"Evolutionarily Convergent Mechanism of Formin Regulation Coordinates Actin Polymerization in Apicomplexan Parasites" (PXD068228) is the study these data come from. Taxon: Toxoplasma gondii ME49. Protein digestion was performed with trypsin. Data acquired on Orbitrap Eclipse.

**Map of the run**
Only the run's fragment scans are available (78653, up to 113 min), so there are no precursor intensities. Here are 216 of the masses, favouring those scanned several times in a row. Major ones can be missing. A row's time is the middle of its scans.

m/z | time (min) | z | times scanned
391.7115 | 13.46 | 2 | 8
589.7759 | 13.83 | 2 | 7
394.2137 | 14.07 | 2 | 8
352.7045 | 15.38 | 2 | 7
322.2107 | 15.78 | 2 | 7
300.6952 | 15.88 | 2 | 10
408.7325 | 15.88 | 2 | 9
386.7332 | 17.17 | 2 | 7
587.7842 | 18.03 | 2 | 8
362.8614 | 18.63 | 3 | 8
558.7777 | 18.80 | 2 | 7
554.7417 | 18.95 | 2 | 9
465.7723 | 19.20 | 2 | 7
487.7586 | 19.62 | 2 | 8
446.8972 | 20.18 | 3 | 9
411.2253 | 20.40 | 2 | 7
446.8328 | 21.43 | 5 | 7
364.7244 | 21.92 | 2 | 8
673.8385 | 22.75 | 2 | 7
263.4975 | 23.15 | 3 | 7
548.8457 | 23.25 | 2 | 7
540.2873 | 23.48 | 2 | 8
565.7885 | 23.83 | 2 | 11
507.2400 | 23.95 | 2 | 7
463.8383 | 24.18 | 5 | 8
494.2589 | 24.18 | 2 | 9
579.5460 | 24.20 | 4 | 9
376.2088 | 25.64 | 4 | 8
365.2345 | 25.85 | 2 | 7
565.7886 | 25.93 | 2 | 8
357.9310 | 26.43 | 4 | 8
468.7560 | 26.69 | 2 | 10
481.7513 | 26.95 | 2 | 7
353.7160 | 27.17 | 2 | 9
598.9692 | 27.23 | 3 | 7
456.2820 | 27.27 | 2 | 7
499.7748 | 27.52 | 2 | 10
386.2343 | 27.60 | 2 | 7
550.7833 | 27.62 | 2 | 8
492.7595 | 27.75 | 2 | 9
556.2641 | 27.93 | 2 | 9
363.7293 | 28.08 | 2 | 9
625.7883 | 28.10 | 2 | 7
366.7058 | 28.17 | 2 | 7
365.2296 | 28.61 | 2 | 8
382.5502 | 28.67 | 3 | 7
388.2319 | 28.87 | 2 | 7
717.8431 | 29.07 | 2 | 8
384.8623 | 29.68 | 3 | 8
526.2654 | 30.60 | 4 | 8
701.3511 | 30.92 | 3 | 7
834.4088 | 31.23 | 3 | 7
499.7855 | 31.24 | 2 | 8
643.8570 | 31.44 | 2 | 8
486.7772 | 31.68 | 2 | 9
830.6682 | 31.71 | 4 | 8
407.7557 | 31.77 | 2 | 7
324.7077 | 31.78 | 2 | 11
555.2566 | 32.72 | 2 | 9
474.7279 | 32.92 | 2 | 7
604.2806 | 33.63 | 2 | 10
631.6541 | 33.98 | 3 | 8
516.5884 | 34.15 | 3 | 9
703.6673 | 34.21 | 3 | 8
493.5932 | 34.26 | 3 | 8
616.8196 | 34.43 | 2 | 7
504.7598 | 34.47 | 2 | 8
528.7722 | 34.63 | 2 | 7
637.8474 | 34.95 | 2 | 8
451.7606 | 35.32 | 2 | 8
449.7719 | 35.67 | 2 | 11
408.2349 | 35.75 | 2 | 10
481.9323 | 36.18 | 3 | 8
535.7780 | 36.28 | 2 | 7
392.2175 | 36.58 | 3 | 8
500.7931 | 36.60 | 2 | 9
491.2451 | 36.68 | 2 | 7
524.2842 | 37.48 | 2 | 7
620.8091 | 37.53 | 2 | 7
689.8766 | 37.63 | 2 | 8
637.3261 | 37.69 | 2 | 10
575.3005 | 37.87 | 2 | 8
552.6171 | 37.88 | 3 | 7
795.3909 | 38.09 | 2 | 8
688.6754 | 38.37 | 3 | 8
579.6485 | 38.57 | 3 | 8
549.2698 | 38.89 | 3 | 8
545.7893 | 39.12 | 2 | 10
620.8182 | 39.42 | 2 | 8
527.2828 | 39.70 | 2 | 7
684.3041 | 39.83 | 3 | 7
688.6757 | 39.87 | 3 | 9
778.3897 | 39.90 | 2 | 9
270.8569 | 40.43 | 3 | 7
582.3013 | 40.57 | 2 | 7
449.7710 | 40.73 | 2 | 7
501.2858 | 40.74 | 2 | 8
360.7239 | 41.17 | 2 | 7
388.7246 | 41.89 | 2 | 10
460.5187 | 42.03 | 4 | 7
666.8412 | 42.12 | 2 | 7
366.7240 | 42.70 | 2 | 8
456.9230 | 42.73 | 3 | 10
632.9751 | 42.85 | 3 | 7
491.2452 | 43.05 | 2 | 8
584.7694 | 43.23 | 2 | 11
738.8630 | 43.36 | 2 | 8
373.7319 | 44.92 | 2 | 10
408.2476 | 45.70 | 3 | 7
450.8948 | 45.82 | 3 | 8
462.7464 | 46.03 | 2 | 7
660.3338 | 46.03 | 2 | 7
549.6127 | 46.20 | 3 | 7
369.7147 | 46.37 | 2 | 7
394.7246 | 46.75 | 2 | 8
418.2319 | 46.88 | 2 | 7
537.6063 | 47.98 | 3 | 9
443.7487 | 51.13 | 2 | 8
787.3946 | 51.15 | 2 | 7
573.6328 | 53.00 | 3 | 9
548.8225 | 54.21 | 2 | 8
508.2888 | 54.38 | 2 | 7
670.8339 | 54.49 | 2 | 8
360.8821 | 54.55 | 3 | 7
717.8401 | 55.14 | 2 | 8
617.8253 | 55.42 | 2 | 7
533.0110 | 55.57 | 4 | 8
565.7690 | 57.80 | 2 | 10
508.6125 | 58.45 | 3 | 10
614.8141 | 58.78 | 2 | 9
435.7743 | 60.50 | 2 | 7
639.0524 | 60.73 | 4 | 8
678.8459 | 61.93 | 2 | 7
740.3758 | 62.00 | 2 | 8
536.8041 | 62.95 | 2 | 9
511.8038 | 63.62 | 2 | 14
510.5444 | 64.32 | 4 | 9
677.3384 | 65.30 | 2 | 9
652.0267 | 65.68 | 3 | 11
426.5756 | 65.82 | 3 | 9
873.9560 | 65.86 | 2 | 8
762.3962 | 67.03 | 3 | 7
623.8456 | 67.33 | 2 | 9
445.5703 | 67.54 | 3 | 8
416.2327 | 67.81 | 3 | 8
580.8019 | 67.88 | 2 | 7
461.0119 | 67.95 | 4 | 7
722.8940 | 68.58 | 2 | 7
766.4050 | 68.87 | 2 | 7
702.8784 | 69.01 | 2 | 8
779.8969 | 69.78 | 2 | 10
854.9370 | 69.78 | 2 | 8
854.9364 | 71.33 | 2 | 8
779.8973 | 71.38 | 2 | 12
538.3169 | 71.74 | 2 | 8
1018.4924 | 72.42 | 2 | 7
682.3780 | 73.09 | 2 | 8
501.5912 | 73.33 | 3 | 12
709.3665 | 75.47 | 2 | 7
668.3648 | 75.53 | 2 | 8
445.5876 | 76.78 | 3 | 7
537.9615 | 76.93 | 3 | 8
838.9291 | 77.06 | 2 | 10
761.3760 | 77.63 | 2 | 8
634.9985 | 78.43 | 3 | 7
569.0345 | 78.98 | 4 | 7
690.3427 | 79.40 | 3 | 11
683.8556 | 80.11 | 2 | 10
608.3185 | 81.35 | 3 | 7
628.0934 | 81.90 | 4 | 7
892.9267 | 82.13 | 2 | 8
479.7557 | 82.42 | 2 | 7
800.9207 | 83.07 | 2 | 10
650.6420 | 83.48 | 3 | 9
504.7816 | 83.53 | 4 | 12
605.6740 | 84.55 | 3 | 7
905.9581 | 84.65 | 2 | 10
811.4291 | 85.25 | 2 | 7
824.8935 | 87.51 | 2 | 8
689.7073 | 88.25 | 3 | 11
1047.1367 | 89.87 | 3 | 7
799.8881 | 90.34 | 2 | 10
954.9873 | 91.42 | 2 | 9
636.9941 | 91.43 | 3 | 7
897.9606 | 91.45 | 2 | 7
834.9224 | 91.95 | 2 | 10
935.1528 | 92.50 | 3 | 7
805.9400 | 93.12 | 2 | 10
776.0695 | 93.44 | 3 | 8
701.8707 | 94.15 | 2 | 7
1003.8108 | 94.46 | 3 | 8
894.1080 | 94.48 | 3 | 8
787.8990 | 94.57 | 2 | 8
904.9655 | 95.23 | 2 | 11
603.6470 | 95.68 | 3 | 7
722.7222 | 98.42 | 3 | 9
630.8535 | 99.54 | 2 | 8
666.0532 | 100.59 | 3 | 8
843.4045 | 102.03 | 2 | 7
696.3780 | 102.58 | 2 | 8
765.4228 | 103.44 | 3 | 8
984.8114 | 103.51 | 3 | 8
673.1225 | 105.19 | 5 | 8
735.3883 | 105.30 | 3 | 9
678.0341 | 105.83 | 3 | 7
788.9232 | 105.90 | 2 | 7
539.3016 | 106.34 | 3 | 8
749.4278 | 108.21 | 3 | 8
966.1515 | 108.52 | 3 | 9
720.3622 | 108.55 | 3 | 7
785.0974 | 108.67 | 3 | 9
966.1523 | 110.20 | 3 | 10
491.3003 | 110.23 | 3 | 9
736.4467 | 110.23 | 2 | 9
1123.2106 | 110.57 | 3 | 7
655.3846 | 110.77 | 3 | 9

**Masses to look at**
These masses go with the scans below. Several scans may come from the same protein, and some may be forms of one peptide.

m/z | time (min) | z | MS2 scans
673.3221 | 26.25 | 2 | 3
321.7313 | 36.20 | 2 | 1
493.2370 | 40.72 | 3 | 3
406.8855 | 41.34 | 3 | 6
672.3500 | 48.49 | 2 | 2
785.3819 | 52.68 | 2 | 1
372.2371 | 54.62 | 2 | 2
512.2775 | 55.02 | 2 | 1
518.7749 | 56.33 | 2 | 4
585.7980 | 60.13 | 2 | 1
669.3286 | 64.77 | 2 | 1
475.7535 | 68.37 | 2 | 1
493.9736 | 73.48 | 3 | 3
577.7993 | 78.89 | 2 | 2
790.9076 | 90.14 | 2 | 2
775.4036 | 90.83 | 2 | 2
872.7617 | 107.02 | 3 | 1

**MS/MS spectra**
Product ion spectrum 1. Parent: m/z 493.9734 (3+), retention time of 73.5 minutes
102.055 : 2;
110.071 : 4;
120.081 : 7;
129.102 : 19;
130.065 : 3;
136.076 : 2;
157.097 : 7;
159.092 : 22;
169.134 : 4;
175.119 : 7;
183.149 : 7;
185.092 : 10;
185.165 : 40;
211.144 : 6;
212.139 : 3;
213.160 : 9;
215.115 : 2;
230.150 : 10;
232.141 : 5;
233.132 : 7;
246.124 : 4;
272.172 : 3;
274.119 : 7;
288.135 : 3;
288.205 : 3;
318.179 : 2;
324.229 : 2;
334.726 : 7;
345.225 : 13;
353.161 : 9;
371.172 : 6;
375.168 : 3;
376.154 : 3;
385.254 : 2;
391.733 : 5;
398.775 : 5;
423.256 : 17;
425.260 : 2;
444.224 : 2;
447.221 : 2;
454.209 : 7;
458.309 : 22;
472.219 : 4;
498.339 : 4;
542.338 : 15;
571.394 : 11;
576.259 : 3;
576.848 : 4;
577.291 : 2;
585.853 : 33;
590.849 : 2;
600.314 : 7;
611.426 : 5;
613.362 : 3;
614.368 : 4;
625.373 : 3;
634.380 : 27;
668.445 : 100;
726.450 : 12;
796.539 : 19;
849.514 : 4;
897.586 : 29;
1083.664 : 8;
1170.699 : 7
Candidates:
1) LVPSWTKPIIIGR (prob. 99%)
Protein: isocitrate dehydrogenase (NADP(+)) (TGME49_266760, A0A125YV86)
Fragment ions: 157.097 is internal PS-CO; 159.092 is imm. W; 175.119 is y1; 183.149 is internal PI-CO; 185.092 is internal PS; 185.165 is a2; 211.144 is internal PI; 212.139 is internal TK-H2O; 213.160 is b2; 215.115 is y2-NH3; 230.150 is internal TK; 232.141 is y2; 246.124 is internal SW-CO; 274.119 is internal SW; 288.135 is internal WT; 324.229 is internal PII; 334.726 is y6++; 345.225 is y3; 353.161 is internal PSW-H2O; 371.172 is internal PSW; 375.168 is internal SWT; 398.775 is y7++; 423.256 is y11+++; 458.309 is y4; 472.219 is internal PSWT; 542.338 is y9++; 571.394 is y5; 576.848 is y10-H2O++; 585.853 is y10++; 600.314 is internal PSWTK; 625.373 is y11-H2O++; 634.380 is y11++; 668.445 is y6; 796.539 is y7; 897.586 is y8; 1083.664 is y9; 1170.699 is y10

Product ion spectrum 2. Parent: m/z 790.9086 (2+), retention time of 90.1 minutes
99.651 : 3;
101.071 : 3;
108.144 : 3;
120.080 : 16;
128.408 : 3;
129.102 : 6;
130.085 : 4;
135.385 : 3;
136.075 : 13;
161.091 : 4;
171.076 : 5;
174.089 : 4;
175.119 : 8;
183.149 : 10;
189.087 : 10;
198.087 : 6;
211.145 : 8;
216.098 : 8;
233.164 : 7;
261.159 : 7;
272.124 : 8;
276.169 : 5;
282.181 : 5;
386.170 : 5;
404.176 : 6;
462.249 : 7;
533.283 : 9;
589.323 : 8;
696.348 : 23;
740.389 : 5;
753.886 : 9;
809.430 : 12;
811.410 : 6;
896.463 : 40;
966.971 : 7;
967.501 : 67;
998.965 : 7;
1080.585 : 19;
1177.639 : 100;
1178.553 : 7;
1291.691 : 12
Candidates:
1) TSTNPIASIYAWTR (prob. 99%)
Protein: isocitrate dehydrogenase (NADP(+)) (TGME49_266760, A0A125YV86)
Fragment ions: 136.075 is imm. Y; 161.091 is a2; 171.076 is b2-H2O; 175.119 is y1; 183.149 is internal PI-CO; 189.087 is b2; 198.087 is internal TN-H2O; 211.145 is internal PI; 216.098 is internal TN; 272.124 is b3-H2O; 276.169 is y2; 282.181 is internal PIA; 386.170 is b4-H2O; 404.176 is b4; 462.249 is y3; 533.283 is y4; 589.323 is y10++; 696.348 is y5; 740.389 is y13++; 809.430 is y6; 896.463 is y7; 967.501 is y8; 1080.585 is y9; 1177.639 is y10; 1291.691 is y11

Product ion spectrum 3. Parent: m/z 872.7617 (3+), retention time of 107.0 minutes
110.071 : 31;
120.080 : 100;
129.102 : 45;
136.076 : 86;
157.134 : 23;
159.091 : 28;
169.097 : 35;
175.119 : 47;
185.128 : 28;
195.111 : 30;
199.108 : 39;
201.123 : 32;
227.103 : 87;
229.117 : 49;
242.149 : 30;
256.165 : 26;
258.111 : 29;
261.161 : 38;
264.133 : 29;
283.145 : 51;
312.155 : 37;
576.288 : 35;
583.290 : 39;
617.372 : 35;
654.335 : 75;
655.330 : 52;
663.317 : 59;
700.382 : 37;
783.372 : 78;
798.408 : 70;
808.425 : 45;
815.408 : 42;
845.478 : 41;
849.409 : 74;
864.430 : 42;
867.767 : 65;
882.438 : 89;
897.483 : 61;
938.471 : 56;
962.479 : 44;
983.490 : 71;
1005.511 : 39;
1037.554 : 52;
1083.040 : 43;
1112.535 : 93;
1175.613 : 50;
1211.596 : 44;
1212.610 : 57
Candidates:
1) LKEFVEALEDAC[Carbamidomethyl]VETVEAGFMTK (prob. 90%)
Protein: isocitrate dehydrogenase (NADP(+)) (TGME49_266760, A0A125YV86)
Fragment ions: 120.080 is imm. F; 129.102 is y1-H2O; 258.111 is internal EAG; 283.145 is y5-H2O++; 583.290 is y5; 617.372 is b5; 654.335 is y6; 783.372 is y7; 864.430 is y8-H2O; 882.438 is y8; 983.490 is y9; 1112.535 is y10; 1211.596 is y11; 1212.610 is y11 M+1

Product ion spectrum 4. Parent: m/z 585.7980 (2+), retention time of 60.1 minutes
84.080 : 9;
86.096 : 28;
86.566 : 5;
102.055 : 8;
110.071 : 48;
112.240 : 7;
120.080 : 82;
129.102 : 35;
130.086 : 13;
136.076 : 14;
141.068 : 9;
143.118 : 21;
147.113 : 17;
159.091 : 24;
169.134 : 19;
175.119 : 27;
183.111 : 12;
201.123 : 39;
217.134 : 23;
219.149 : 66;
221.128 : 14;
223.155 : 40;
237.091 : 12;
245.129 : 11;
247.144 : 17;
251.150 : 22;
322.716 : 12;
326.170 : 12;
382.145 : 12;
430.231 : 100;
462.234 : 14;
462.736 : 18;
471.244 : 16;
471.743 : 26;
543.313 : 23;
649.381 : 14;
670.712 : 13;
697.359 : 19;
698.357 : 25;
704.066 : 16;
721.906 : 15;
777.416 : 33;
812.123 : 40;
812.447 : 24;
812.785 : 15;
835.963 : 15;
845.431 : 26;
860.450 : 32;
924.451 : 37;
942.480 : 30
Candidates:
1) FVM[Oxidation]SFIPADK (prob. 99%)
Protein: isocitrate dehydrogenase (NADP(+)) (TGME49_266760, A0A125YV86)
Fragment ions: 84.080 is imm. K-NH3; 86.096 is imm. L/I; 120.080 is imm. F; 129.102 is y1-H2O; 130.086 is y1-NH3; 147.113 is y1; 219.149 is a2; 247.144 is b2; 382.145 is internal M[Oxidation]SF; 430.231 is y4; 543.313 is y5; 777.416 is y7; 860.450 is y8-CH4SO; 924.451 is y8

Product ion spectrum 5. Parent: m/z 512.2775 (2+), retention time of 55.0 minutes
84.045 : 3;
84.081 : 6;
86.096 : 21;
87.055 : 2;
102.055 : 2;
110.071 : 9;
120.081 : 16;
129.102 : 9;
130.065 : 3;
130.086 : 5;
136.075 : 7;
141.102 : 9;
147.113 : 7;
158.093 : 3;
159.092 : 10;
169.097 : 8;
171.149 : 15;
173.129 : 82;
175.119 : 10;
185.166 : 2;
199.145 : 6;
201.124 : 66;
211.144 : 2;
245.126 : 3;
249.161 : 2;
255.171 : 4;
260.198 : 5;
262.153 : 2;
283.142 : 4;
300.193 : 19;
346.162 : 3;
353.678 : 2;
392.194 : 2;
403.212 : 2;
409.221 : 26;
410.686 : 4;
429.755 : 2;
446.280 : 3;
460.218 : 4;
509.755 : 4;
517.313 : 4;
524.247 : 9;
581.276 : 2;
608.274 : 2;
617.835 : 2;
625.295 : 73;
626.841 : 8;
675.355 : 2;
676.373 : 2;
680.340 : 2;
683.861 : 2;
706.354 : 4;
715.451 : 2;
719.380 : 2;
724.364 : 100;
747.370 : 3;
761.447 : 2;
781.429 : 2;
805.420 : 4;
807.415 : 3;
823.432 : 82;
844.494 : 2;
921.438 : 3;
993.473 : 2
Candidates:
1) SLVVTDFSR (prob. 99%)
Protein: Methyltransferase domain-containing protein (TGME49_255670, S8GKV8)
Fragment ions: 86.096 is imm. L/I; 120.081 is imm. F; 158.093 is y1-NH3; 171.149 is internal VV-CO; 173.129 is a2; 175.119 is y1; 199.145 is internal VV; 201.124 is b2; 245.126 is y2-NH3; 262.153 is y2; 300.193 is b3; 353.678 is y6-H2O++; 392.194 is y3-NH3; 403.212 is y7-H2O++; 409.221 is y3; 524.247 is y4; 608.274 is y5-NH3; 625.295 is y5; 706.354 is y6-H2O; 724.364 is y6; 805.420 is y7-H2O; 823.432 is y7

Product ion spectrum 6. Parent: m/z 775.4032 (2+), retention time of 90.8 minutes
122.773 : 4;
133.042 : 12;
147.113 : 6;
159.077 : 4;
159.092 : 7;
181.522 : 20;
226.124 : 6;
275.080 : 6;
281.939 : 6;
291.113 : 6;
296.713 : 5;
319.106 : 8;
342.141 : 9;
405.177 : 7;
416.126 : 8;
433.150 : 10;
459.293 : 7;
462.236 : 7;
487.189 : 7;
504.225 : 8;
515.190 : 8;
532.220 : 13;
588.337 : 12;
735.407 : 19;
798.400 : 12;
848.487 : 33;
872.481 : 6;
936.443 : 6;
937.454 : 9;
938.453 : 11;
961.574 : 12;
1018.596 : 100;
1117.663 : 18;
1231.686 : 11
Candidates:
1) TGC[Carbamidomethyl]NVGLLFEQLAK (prob. 99%)
Protein: Rab5B protein (TGME49_207460, A0A125YXV4)
Fragment ions: 133.042 is imm. C(cam); 147.113 is y1; 159.077 is b2; 275.080 is internal C[Carbamidomethyl]N; 291.113 is a3; 319.106 is b3; 405.177 is internal FEQ; 416.126 is b4-NH3; 433.150 is b4; 459.293 is y4; 504.225 is a5; 515.190 is b5-NH3; 532.220 is b5; 588.337 is y5; 735.407 is y6; 848.487 is y7; 961.574 is y8; 1018.596 is y9; 1117.663 is y10

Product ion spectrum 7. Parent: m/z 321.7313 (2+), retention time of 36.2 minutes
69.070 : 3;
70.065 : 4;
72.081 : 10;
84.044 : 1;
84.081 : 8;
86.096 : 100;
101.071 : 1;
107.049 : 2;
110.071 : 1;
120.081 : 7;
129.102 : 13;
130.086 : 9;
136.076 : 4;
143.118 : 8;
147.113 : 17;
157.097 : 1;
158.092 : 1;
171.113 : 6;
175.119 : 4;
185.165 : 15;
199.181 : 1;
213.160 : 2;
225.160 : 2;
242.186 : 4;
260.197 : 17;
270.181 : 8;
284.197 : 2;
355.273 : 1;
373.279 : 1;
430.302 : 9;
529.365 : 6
Candidates: unidentified

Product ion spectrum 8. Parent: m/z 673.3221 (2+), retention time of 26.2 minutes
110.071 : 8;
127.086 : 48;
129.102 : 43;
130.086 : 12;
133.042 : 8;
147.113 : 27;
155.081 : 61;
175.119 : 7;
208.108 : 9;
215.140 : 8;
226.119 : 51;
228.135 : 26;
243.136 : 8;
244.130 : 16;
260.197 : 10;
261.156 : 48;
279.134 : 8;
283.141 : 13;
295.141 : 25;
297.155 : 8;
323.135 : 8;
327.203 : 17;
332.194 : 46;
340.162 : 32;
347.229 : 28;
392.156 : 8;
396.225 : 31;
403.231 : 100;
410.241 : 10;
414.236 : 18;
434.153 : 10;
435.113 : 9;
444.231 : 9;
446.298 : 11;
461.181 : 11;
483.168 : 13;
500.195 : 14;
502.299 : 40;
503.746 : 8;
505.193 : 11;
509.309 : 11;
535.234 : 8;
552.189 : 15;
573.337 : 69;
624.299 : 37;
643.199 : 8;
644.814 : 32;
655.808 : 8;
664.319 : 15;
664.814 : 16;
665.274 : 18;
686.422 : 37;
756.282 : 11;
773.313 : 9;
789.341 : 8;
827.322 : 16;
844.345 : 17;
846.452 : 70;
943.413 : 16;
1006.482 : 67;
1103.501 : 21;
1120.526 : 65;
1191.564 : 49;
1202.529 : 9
Candidates:
1) GPANC[Carbamidomethyl]C[Carbamidomethyl]IAVAANK (prob. 99%)
Protein: Rab5B protein (TGME49_207460, A0A125YXV4)
Fragment ions: 127.086 is a2; 129.102 is y1-H2O; 130.086 is y1-NH3; 133.042 is imm. C(cam); 147.113 is y1; 155.081 is b2; 208.108 is b3-H2O; 226.119 is b3; 244.130 is y2-NH3; 261.156 is y2; 283.141 is internal PAN; 323.135 is b4-NH3; 332.194 is y3; 340.162 is b4; 403.231 is y4; 434.153 is internal C[Carbamidomethyl]C[Carbamidomethyl]I; 435.113 is internal NC[Carbamidomethyl]C[Carbamidomethyl]; 444.231 is internal C[Carbamidomethyl]IAV; 483.168 is b5-NH3; 500.195 is b5; 502.299 is y5; 503.746 is y9++; 505.193 is internal C[Carbamidomethyl]C[Carbamidomethyl]IA; 573.337 is y6; 643.199 is b6-NH3; 644.814 is y12++; 664.319 is prec-H2O++; 664.814 is prec-NH3++; 686.422 is y7; 756.282 is b7-NH3; 773.313 is b7; 827.322 is b8-NH3; 844.345 is b8; 846.452 is y8; 943.413 is b9; 1006.482 is y9; 1103.501 is y10-NH3; 1120.526 is y10; 1191.564 is y11

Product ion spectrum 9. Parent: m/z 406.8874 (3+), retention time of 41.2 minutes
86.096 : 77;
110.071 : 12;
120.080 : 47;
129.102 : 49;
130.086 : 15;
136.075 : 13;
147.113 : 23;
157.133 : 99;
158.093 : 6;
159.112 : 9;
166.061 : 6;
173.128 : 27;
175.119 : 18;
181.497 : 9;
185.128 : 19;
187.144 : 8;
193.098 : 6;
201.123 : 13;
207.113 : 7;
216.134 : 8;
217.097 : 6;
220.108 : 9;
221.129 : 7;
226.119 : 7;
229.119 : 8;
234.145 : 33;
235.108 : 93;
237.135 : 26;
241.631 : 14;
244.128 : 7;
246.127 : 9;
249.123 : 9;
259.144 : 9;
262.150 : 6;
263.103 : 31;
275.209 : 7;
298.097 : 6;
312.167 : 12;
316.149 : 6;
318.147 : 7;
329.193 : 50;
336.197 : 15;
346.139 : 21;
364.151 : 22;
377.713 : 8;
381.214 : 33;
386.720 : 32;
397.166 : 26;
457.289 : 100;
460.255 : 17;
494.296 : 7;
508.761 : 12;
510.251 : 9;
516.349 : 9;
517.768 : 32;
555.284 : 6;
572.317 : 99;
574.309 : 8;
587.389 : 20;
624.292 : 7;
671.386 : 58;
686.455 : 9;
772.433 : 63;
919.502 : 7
Candidates:
1) ALDFTVDKPGR (prob. 99%)
Protein: isocitrate dehydrogenase (NADP(+)) (TGME49_266760, A0A125YV86)
Fragment ions: 86.096 is imm. L/I; 120.080 is imm. F; 157.133 is a2; 158.093 is y1-NH3; 173.128 is internal TV-CO; 175.119 is y1; 185.128 is b2; 201.123 is internal TV; 216.134 is internal DK-CO; 221.129 is internal FT-CO; 229.119 is internal LD; 235.108 is internal DF-CO; 244.128 is internal DK; 249.123 is internal FT; 263.103 is internal DF; 312.167 is y3-NH3; 316.149 is internal TVD; 329.193 is y3; 336.197 is y6++; 346.139 is internal DFT-H2O; 364.151 is internal DFT; 377.713 is y7-H2O++; 386.720 is y7++; 457.289 is y4; 460.255 is y8++; 508.761 is y9-H2O++; 517.768 is y9++; 555.284 is y5-NH3; 572.317 is y5; 574.309 is y10++; 671.386 is y6; 772.433 is y7; 919.502 is y8
Looks chimeric with: VHC[Carbamidomethyl]LNTLFSK [z=3] - 147.113 is y1; 234.145 is y2; 237.135 is b2; 381.214 is y3; 397.166 is b3; 494.296 is y4; 510.251 is b4; 624.292 is b5

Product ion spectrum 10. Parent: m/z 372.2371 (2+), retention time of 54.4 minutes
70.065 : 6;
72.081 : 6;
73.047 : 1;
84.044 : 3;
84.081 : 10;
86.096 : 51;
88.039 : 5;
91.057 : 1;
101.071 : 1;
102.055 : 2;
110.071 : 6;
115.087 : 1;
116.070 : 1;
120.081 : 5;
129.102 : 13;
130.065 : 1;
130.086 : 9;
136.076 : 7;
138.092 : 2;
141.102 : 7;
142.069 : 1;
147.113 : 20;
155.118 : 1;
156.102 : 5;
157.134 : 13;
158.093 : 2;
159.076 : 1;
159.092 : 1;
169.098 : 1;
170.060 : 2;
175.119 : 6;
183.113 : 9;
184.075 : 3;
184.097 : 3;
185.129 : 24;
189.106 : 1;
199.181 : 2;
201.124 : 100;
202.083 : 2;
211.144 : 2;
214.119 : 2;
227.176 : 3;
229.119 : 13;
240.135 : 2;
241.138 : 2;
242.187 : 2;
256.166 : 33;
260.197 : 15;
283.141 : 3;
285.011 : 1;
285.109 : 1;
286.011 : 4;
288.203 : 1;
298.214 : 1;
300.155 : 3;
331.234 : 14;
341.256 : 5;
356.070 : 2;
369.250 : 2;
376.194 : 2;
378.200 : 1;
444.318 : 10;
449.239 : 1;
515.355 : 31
Candidates:
1) DLALAIK (prob. 95%)
Protein: isocitrate dehydrogenase (NADP(+)) (TGME49_266760, A0A125YV86)
Fragment ions: 84.081 is imm. K-NH3; 86.096 is imm. L/I; 88.039 is a1; 129.102 is y1-H2O; 130.086 is y1-NH3; 147.113 is y1; 157.134 is internal LA-CO; 185.129 is internal LA; 201.124 is a2; 229.119 is b2; 242.187 is y2-H2O; 256.166 is internal ALA; 260.197 is y2; 298.214 is internal LAL; 300.155 is b3; 331.234 is y3; 369.250 is internal LALA; 444.318 is y4; 515.355 is y5

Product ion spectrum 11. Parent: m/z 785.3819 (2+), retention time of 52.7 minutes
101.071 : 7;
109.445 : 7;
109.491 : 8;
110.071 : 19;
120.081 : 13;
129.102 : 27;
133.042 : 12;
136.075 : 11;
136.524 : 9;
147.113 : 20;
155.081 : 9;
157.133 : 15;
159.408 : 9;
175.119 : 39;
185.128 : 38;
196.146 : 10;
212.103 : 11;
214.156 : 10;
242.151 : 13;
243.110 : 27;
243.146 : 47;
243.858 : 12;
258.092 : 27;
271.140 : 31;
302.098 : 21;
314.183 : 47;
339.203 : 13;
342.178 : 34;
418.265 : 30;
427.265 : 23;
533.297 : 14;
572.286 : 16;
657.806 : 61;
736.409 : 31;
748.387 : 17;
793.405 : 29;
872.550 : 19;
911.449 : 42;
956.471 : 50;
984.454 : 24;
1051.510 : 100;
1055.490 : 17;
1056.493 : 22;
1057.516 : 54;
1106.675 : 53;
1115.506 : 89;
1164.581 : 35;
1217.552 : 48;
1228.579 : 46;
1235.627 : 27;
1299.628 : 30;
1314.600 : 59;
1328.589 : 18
Candidates:
1) GGGVALGM[Oxidation]YNTDASIK (prob. 99%)
Protein: isocitrate dehydrogenase (NADP(+)) (TGME49_266760, A0A125YV86)
Fragment ions: 129.102 is y1-H2O; 136.075 is imm. Y; 147.113 is y1; 242.151 is internal ALG; 243.146 is a4; 271.140 is b4; 314.183 is a5; 342.178 is b5; 418.265 is y4; 533.297 is y5; 748.387 is y7; 911.449 is y8; 1051.510 is y10-CH4SO; 1115.506 is y10; 1228.579 is y11; 1235.627 is y12-CH4SO; 1299.628 is y12

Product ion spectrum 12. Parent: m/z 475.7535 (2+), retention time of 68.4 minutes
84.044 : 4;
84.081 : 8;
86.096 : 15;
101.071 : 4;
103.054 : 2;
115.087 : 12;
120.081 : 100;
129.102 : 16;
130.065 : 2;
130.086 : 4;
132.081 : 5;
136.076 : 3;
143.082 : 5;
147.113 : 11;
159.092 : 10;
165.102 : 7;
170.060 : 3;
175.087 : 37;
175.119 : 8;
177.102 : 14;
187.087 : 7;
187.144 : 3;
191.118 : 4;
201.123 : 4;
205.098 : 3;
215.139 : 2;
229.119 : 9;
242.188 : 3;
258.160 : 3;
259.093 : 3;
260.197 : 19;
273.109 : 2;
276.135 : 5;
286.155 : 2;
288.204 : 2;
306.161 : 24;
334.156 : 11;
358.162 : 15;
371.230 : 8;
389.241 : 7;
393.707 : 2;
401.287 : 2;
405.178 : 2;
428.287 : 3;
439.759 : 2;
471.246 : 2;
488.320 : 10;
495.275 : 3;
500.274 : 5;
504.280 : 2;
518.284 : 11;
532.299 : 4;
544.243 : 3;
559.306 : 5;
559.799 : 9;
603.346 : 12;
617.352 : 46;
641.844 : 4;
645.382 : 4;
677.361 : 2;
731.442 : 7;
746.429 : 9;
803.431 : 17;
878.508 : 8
Candidates:
1) FWVEELK (prob. 99%)
Protein: Rab5B protein (TGME49_207460, A0A125YXV4)
Fragment ions: 84.044 is imm. E-H2O; 84.081 is imm. K-NH3; 86.096 is imm. L/I; 120.081 is imm. F; 129.102 is y1-H2O; 130.086 is y1-NH3; 147.113 is y1; 159.092 is imm. W; 201.123 is internal VE-CO; 229.119 is internal VE; 242.188 is y2-H2O; 258.160 is internal WV-CO; 259.093 is internal EE; 260.197 is y2; 286.155 is internal WV; 306.161 is a2; 334.156 is b2; 358.162 is internal VEE; 371.230 is y3-H2O; 389.241 is y3; 393.707 is y6-NH3++; 471.246 is internal VEEL; 500.274 is y4-H2O; 518.284 is y4; 544.243 is internal WVEE; 617.352 is y5; 803.431 is y6
Looks chimeric with: AAFQEFKDSLLR [z=3] - 143.082 is b2; 175.119 is y1; 288.204 is y2; 401.287 is y3; 488.320 is y4; 603.346 is y5; 731.442 is y6; 878.508 is y7

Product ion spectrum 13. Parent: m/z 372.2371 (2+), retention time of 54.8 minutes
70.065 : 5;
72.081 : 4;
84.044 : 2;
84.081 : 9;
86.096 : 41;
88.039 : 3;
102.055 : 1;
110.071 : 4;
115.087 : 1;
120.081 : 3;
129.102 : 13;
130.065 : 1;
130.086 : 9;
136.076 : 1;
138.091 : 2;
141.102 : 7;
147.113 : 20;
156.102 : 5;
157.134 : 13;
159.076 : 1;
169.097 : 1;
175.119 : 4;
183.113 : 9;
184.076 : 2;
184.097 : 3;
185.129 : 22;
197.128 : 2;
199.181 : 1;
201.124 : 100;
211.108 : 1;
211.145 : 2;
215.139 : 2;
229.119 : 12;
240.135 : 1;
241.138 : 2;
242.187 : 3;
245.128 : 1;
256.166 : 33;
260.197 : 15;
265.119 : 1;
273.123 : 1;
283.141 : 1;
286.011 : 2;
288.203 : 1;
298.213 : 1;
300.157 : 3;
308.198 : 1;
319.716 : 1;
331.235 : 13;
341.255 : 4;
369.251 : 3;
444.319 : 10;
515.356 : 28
Same precursor as scan 10 and at about the same time. Shared peaks include scan 10's b2, b3, y1, y2, y3, y4 and y5.
Candidates:
1) DLALAIK (prob. 99%)
Protein: isocitrate dehydrogenase (NADP(+)) (TGME49_266760, A0A125YV86)
Fragment ions: 84.081 is imm. K-NH3; 86.096 is imm. L/I; 88.039 is a1; 129.102 is y1-H2O; 130.086 is y1-NH3; 147.113 is y1; 157.134 is internal LA-CO; 185.129 is internal LA; 201.124 is a2; 211.108 is b2-H2O; 229.119 is b2; 242.187 is y2-H2O; 256.166 is internal ALA; 260.197 is y2; 298.213 is internal LAL; 300.157 is b3; 331.235 is y3; 369.251 is internal LALA; 444.319 is y4; 515.356 is y5

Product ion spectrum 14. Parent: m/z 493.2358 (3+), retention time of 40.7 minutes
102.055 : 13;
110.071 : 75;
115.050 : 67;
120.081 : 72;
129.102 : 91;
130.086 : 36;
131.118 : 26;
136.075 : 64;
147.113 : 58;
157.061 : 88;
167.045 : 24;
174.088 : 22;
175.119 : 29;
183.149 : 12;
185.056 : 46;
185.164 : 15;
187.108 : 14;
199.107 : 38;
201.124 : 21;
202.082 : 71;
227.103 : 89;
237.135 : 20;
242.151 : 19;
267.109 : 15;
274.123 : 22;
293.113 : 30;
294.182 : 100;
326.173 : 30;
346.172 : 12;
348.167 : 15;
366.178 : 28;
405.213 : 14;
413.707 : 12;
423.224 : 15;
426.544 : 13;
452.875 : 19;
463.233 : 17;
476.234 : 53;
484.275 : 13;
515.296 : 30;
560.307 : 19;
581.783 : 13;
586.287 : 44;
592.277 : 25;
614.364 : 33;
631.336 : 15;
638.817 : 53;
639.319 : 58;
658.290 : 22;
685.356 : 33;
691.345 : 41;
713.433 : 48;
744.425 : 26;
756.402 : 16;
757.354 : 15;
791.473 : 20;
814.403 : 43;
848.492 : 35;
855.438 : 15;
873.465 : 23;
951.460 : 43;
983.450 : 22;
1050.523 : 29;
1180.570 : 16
Candidates:
1) SNPEVHEVYEFK (prob. 99%)
Protein: isocitrate dehydrogenase (NADP(+)) (TGME49_266760, A0A125YV86)
Fragment ions: 102.055 is imm. E; 110.071 is imm. H; 120.081 is imm. F; 129.102 is y1-H2O; 130.086 is y1-NH3; 136.075 is imm. Y; 147.113 is y1; 174.088 is a2; 185.056 is b2-NH3; 199.107 is internal PE-CO; 202.082 is b2; 227.103 is internal PE; 237.135 is internal VH; 267.109 is internal HE; 293.113 is internal YE; 294.182 is y2; 326.173 is internal PEV; 348.167 is internal EVH-H2O; 366.178 is internal EVH; 405.213 is y3-H2O; 423.224 is y3; 463.233 is internal PEVH; 476.234 is y7++; 581.783 is y9-NH3++; 586.287 is y4; 592.277 is internal PEVHE; 638.817 is y10++; 639.319 is y10++ M+1; 685.356 is y5; 691.345 is internal PEVHEV; 814.403 is y6; 951.460 is y7; 1050.523 is y8

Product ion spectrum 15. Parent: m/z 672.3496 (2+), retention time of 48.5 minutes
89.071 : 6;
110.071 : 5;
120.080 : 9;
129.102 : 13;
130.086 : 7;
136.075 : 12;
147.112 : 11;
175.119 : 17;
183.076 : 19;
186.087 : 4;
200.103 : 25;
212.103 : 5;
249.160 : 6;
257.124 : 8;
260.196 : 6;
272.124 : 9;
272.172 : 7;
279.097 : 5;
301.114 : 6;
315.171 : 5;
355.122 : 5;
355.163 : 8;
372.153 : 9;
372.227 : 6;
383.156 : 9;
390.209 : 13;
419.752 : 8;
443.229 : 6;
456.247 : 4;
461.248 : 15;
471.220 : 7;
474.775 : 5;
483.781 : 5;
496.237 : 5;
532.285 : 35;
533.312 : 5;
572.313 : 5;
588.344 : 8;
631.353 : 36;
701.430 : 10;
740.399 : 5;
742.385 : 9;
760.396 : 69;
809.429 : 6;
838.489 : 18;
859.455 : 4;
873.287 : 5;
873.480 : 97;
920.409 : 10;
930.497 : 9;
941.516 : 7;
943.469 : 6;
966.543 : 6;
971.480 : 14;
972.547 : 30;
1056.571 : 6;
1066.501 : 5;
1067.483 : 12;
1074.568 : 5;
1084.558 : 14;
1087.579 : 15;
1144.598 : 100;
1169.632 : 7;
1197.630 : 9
Candidates:
1) AQGDVLEVAAGTGR (prob. 99%)
Protein: Methyltransferase domain-containing protein (TGME49_255670, S8GKV8)
Fragment ions: 175.119 is y1; 183.076 is b2-NH3; 186.087 is internal QG; 200.103 is b2; 257.124 is b3; 272.124 is internal GDV; 301.114 is internal QGD; 355.122 is b4-NH3; 372.153 is b4; 390.209 is y4; 443.229 is a5; 461.248 is y5; 471.220 is b5; 532.285 is y6; 631.353 is y7; 742.385 is y8-H2O; 760.396 is y8; 873.480 is y9; 972.547 is y10; 1087.579 is y11; 1144.598 is y12

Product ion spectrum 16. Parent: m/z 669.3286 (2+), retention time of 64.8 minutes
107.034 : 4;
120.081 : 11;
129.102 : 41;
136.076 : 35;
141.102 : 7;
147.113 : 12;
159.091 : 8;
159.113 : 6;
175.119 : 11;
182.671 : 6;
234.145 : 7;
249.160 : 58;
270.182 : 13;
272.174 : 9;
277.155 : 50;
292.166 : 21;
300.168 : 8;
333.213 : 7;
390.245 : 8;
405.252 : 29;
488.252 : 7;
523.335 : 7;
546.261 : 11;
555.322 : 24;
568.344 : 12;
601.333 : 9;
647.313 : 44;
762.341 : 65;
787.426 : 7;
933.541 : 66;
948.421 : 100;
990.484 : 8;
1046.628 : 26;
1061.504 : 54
Candidates:
1) LYIWDTGGQER (prob. 99%)
Protein: Rab5B protein (TGME49_207460, A0A125YXV4)
Fragment ions: 136.076 is imm. Y; 159.091 is imm. W; 175.119 is y1; 249.160 is a2; 277.155 is b2; 546.261 is y5; 647.313 is y6; 762.341 is y7; 948.421 is y8; 1061.504 is y9

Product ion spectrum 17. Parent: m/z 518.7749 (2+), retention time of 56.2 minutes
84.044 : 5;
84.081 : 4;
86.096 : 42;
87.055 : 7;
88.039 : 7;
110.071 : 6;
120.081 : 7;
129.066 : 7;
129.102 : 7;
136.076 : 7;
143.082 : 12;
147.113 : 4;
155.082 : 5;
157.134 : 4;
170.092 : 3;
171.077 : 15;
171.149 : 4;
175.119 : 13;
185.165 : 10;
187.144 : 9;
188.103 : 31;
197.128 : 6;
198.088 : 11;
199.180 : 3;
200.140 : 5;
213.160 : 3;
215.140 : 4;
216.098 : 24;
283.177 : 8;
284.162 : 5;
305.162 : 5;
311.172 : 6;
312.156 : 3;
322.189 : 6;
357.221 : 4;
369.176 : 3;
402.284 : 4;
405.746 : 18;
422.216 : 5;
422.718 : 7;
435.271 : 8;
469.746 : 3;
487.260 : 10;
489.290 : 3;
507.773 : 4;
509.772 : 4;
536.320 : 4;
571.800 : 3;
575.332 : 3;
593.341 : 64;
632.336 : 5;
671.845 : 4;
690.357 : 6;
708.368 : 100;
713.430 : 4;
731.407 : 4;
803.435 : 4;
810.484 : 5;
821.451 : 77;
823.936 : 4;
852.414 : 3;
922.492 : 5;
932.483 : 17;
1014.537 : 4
Candidates:
1) NTLDGTIFR (prob. 99%)
Protein: isocitrate dehydrogenase (NADP(+)) (TGME49_266760, A0A125YV86)
Fragment ions: 86.096 is imm. L/I; 87.055 is a1; 88.039 is imm. D; 120.081 is imm. F; 175.119 is y1; 187.144 is internal TL-CO; 188.103 is a2; 197.128 is internal TL-H2O; 198.088 is b2-H2O; 215.140 is internal TL; 216.098 is b2; 305.162 is y2-NH3; 311.172 is b3-H2O; 312.156 is b3-NH3; 322.189 is y2; 435.271 is y3; 509.772 is prec-H2O++; 536.320 is y4; 575.332 is y5-H2O; 593.341 is y5; 690.357 is y6-H2O; 708.368 is y6; 803.435 is y7-H2O; 821.451 is y7; 922.492 is y8

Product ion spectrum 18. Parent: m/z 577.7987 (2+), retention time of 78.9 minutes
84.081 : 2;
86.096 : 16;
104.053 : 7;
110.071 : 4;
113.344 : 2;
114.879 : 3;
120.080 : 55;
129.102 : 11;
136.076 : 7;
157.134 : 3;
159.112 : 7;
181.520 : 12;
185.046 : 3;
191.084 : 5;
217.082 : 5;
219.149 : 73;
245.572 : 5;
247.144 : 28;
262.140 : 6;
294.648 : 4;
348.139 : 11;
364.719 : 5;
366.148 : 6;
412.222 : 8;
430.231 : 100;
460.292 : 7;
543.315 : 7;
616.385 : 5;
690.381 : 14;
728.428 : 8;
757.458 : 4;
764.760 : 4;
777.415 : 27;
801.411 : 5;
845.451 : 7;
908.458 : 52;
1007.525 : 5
Against scan 4, the neutral mass is about 16.00 Da lighter. The peaks in common include scan 4's b2, y4, y5 and y7. Moved by the same mass: scan 4's y8 to 908.458.
Candidates:
1) FVMSFIPADK (prob. 99%)
Protein: isocitrate dehydrogenase (NADP(+)) (TGME49_266760, A0A125YV86)
Fragment ions: 84.081 is imm. K-NH3; 86.096 is imm. L/I; 104.053 is imm. M; 120.080 is imm. F; 129.102 is y1-H2O; 219.149 is a2; 247.144 is b2; 262.140 is y2; 348.139 is internal MSF-H2O; 366.148 is internal MSF; 412.222 is y4-H2O; 430.231 is y4; 543.315 is y5; 690.381 is y6; 777.415 is y7; 908.458 is y8; 1007.525 is y9

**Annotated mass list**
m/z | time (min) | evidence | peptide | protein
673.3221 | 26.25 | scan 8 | GPANC[Carbamidomethyl]C[Carbamidomethyl]IAVAANK | Rab5B protein (A0A125YXV4)
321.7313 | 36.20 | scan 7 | no label | -
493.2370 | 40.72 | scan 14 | SNPEVHEVYEFK | isocitrate dehydrogenase (NADP(+)) (A0A125YV86)
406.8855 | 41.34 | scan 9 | ALDFTVDKPGR | isocitrate dehydrogenase (NADP(+)) (A0A125YV86)
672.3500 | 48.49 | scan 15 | AQGDVLEVAAGTGR | Methyltransferase domain-containing protein (S8GKV8)
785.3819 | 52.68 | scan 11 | GGGVALGM[Oxidation]YNTDASIK | isocitrate dehydrogenase (NADP(+)) (A0A125YV86)
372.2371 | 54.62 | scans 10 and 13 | DLALAIK | isocitrate dehydrogenase (NADP(+)) (A0A125YV86)
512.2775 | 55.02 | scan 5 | SLVVTDFSR | Methyltransferase domain-containing protein (S8GKV8)
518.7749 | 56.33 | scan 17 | NTLDGTIFR | isocitrate dehydrogenase (NADP(+)) (A0A125YV86)
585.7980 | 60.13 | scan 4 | FVM[Oxidation]SFIPADK | isocitrate dehydrogenase (NADP(+)) (A0A125YV86)
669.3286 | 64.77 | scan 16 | LYIWDTGGQER | Rab5B protein (A0A125YXV4)
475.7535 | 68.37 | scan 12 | FWVEELK | Rab5B protein (A0A125YXV4)
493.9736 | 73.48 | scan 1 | LVPSWTKPIIIGR | isocitrate dehydrogenase (NADP(+)) (A0A125YV86)
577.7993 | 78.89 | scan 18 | FVMSFIPADK | isocitrate dehydrogenase (NADP(+)) (A0A125YV86)
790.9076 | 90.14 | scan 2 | TSTNPIASIYAWTR | isocitrate dehydrogenase (NADP(+)) (A0A125YV86)
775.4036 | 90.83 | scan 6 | TGC[Carbamidomethyl]NVGLLFEQLAK | Rab5B protein (A0A125YXV4)
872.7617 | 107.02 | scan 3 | LKEFVEALEDAC[Carbamidomethyl]VETVEAGFMTK | isocitrate dehydrogenase (NADP(+)) (A0A125YV86)

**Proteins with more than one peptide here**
- Scans 1, 2, 3, 4, 9, 10, 11, 13, 14, 17 and 18: 9 peptides of isocitrate dehydrogenase (NADP(+)) (TGME49_266760, A0A125YV86). These scans cover residues 279-287, 298-310, 319-367, 502-515 and 529-558 of its 594 residues.
- Scans 5 and 15: 2 peptides of Methyltransferase domain-containing protein (TGME49_255670, S8GKV8). These scans cover residues 76-89 and 101-109 of its 257 residues.
- Scans 6, 8, 12 and 16: 4 peptides of Rab5B protein (TGME49_207460, A0A125YXV4). These scans cover residues 90-100, 132-138, 141-153 and 202-215 of its 228 residues.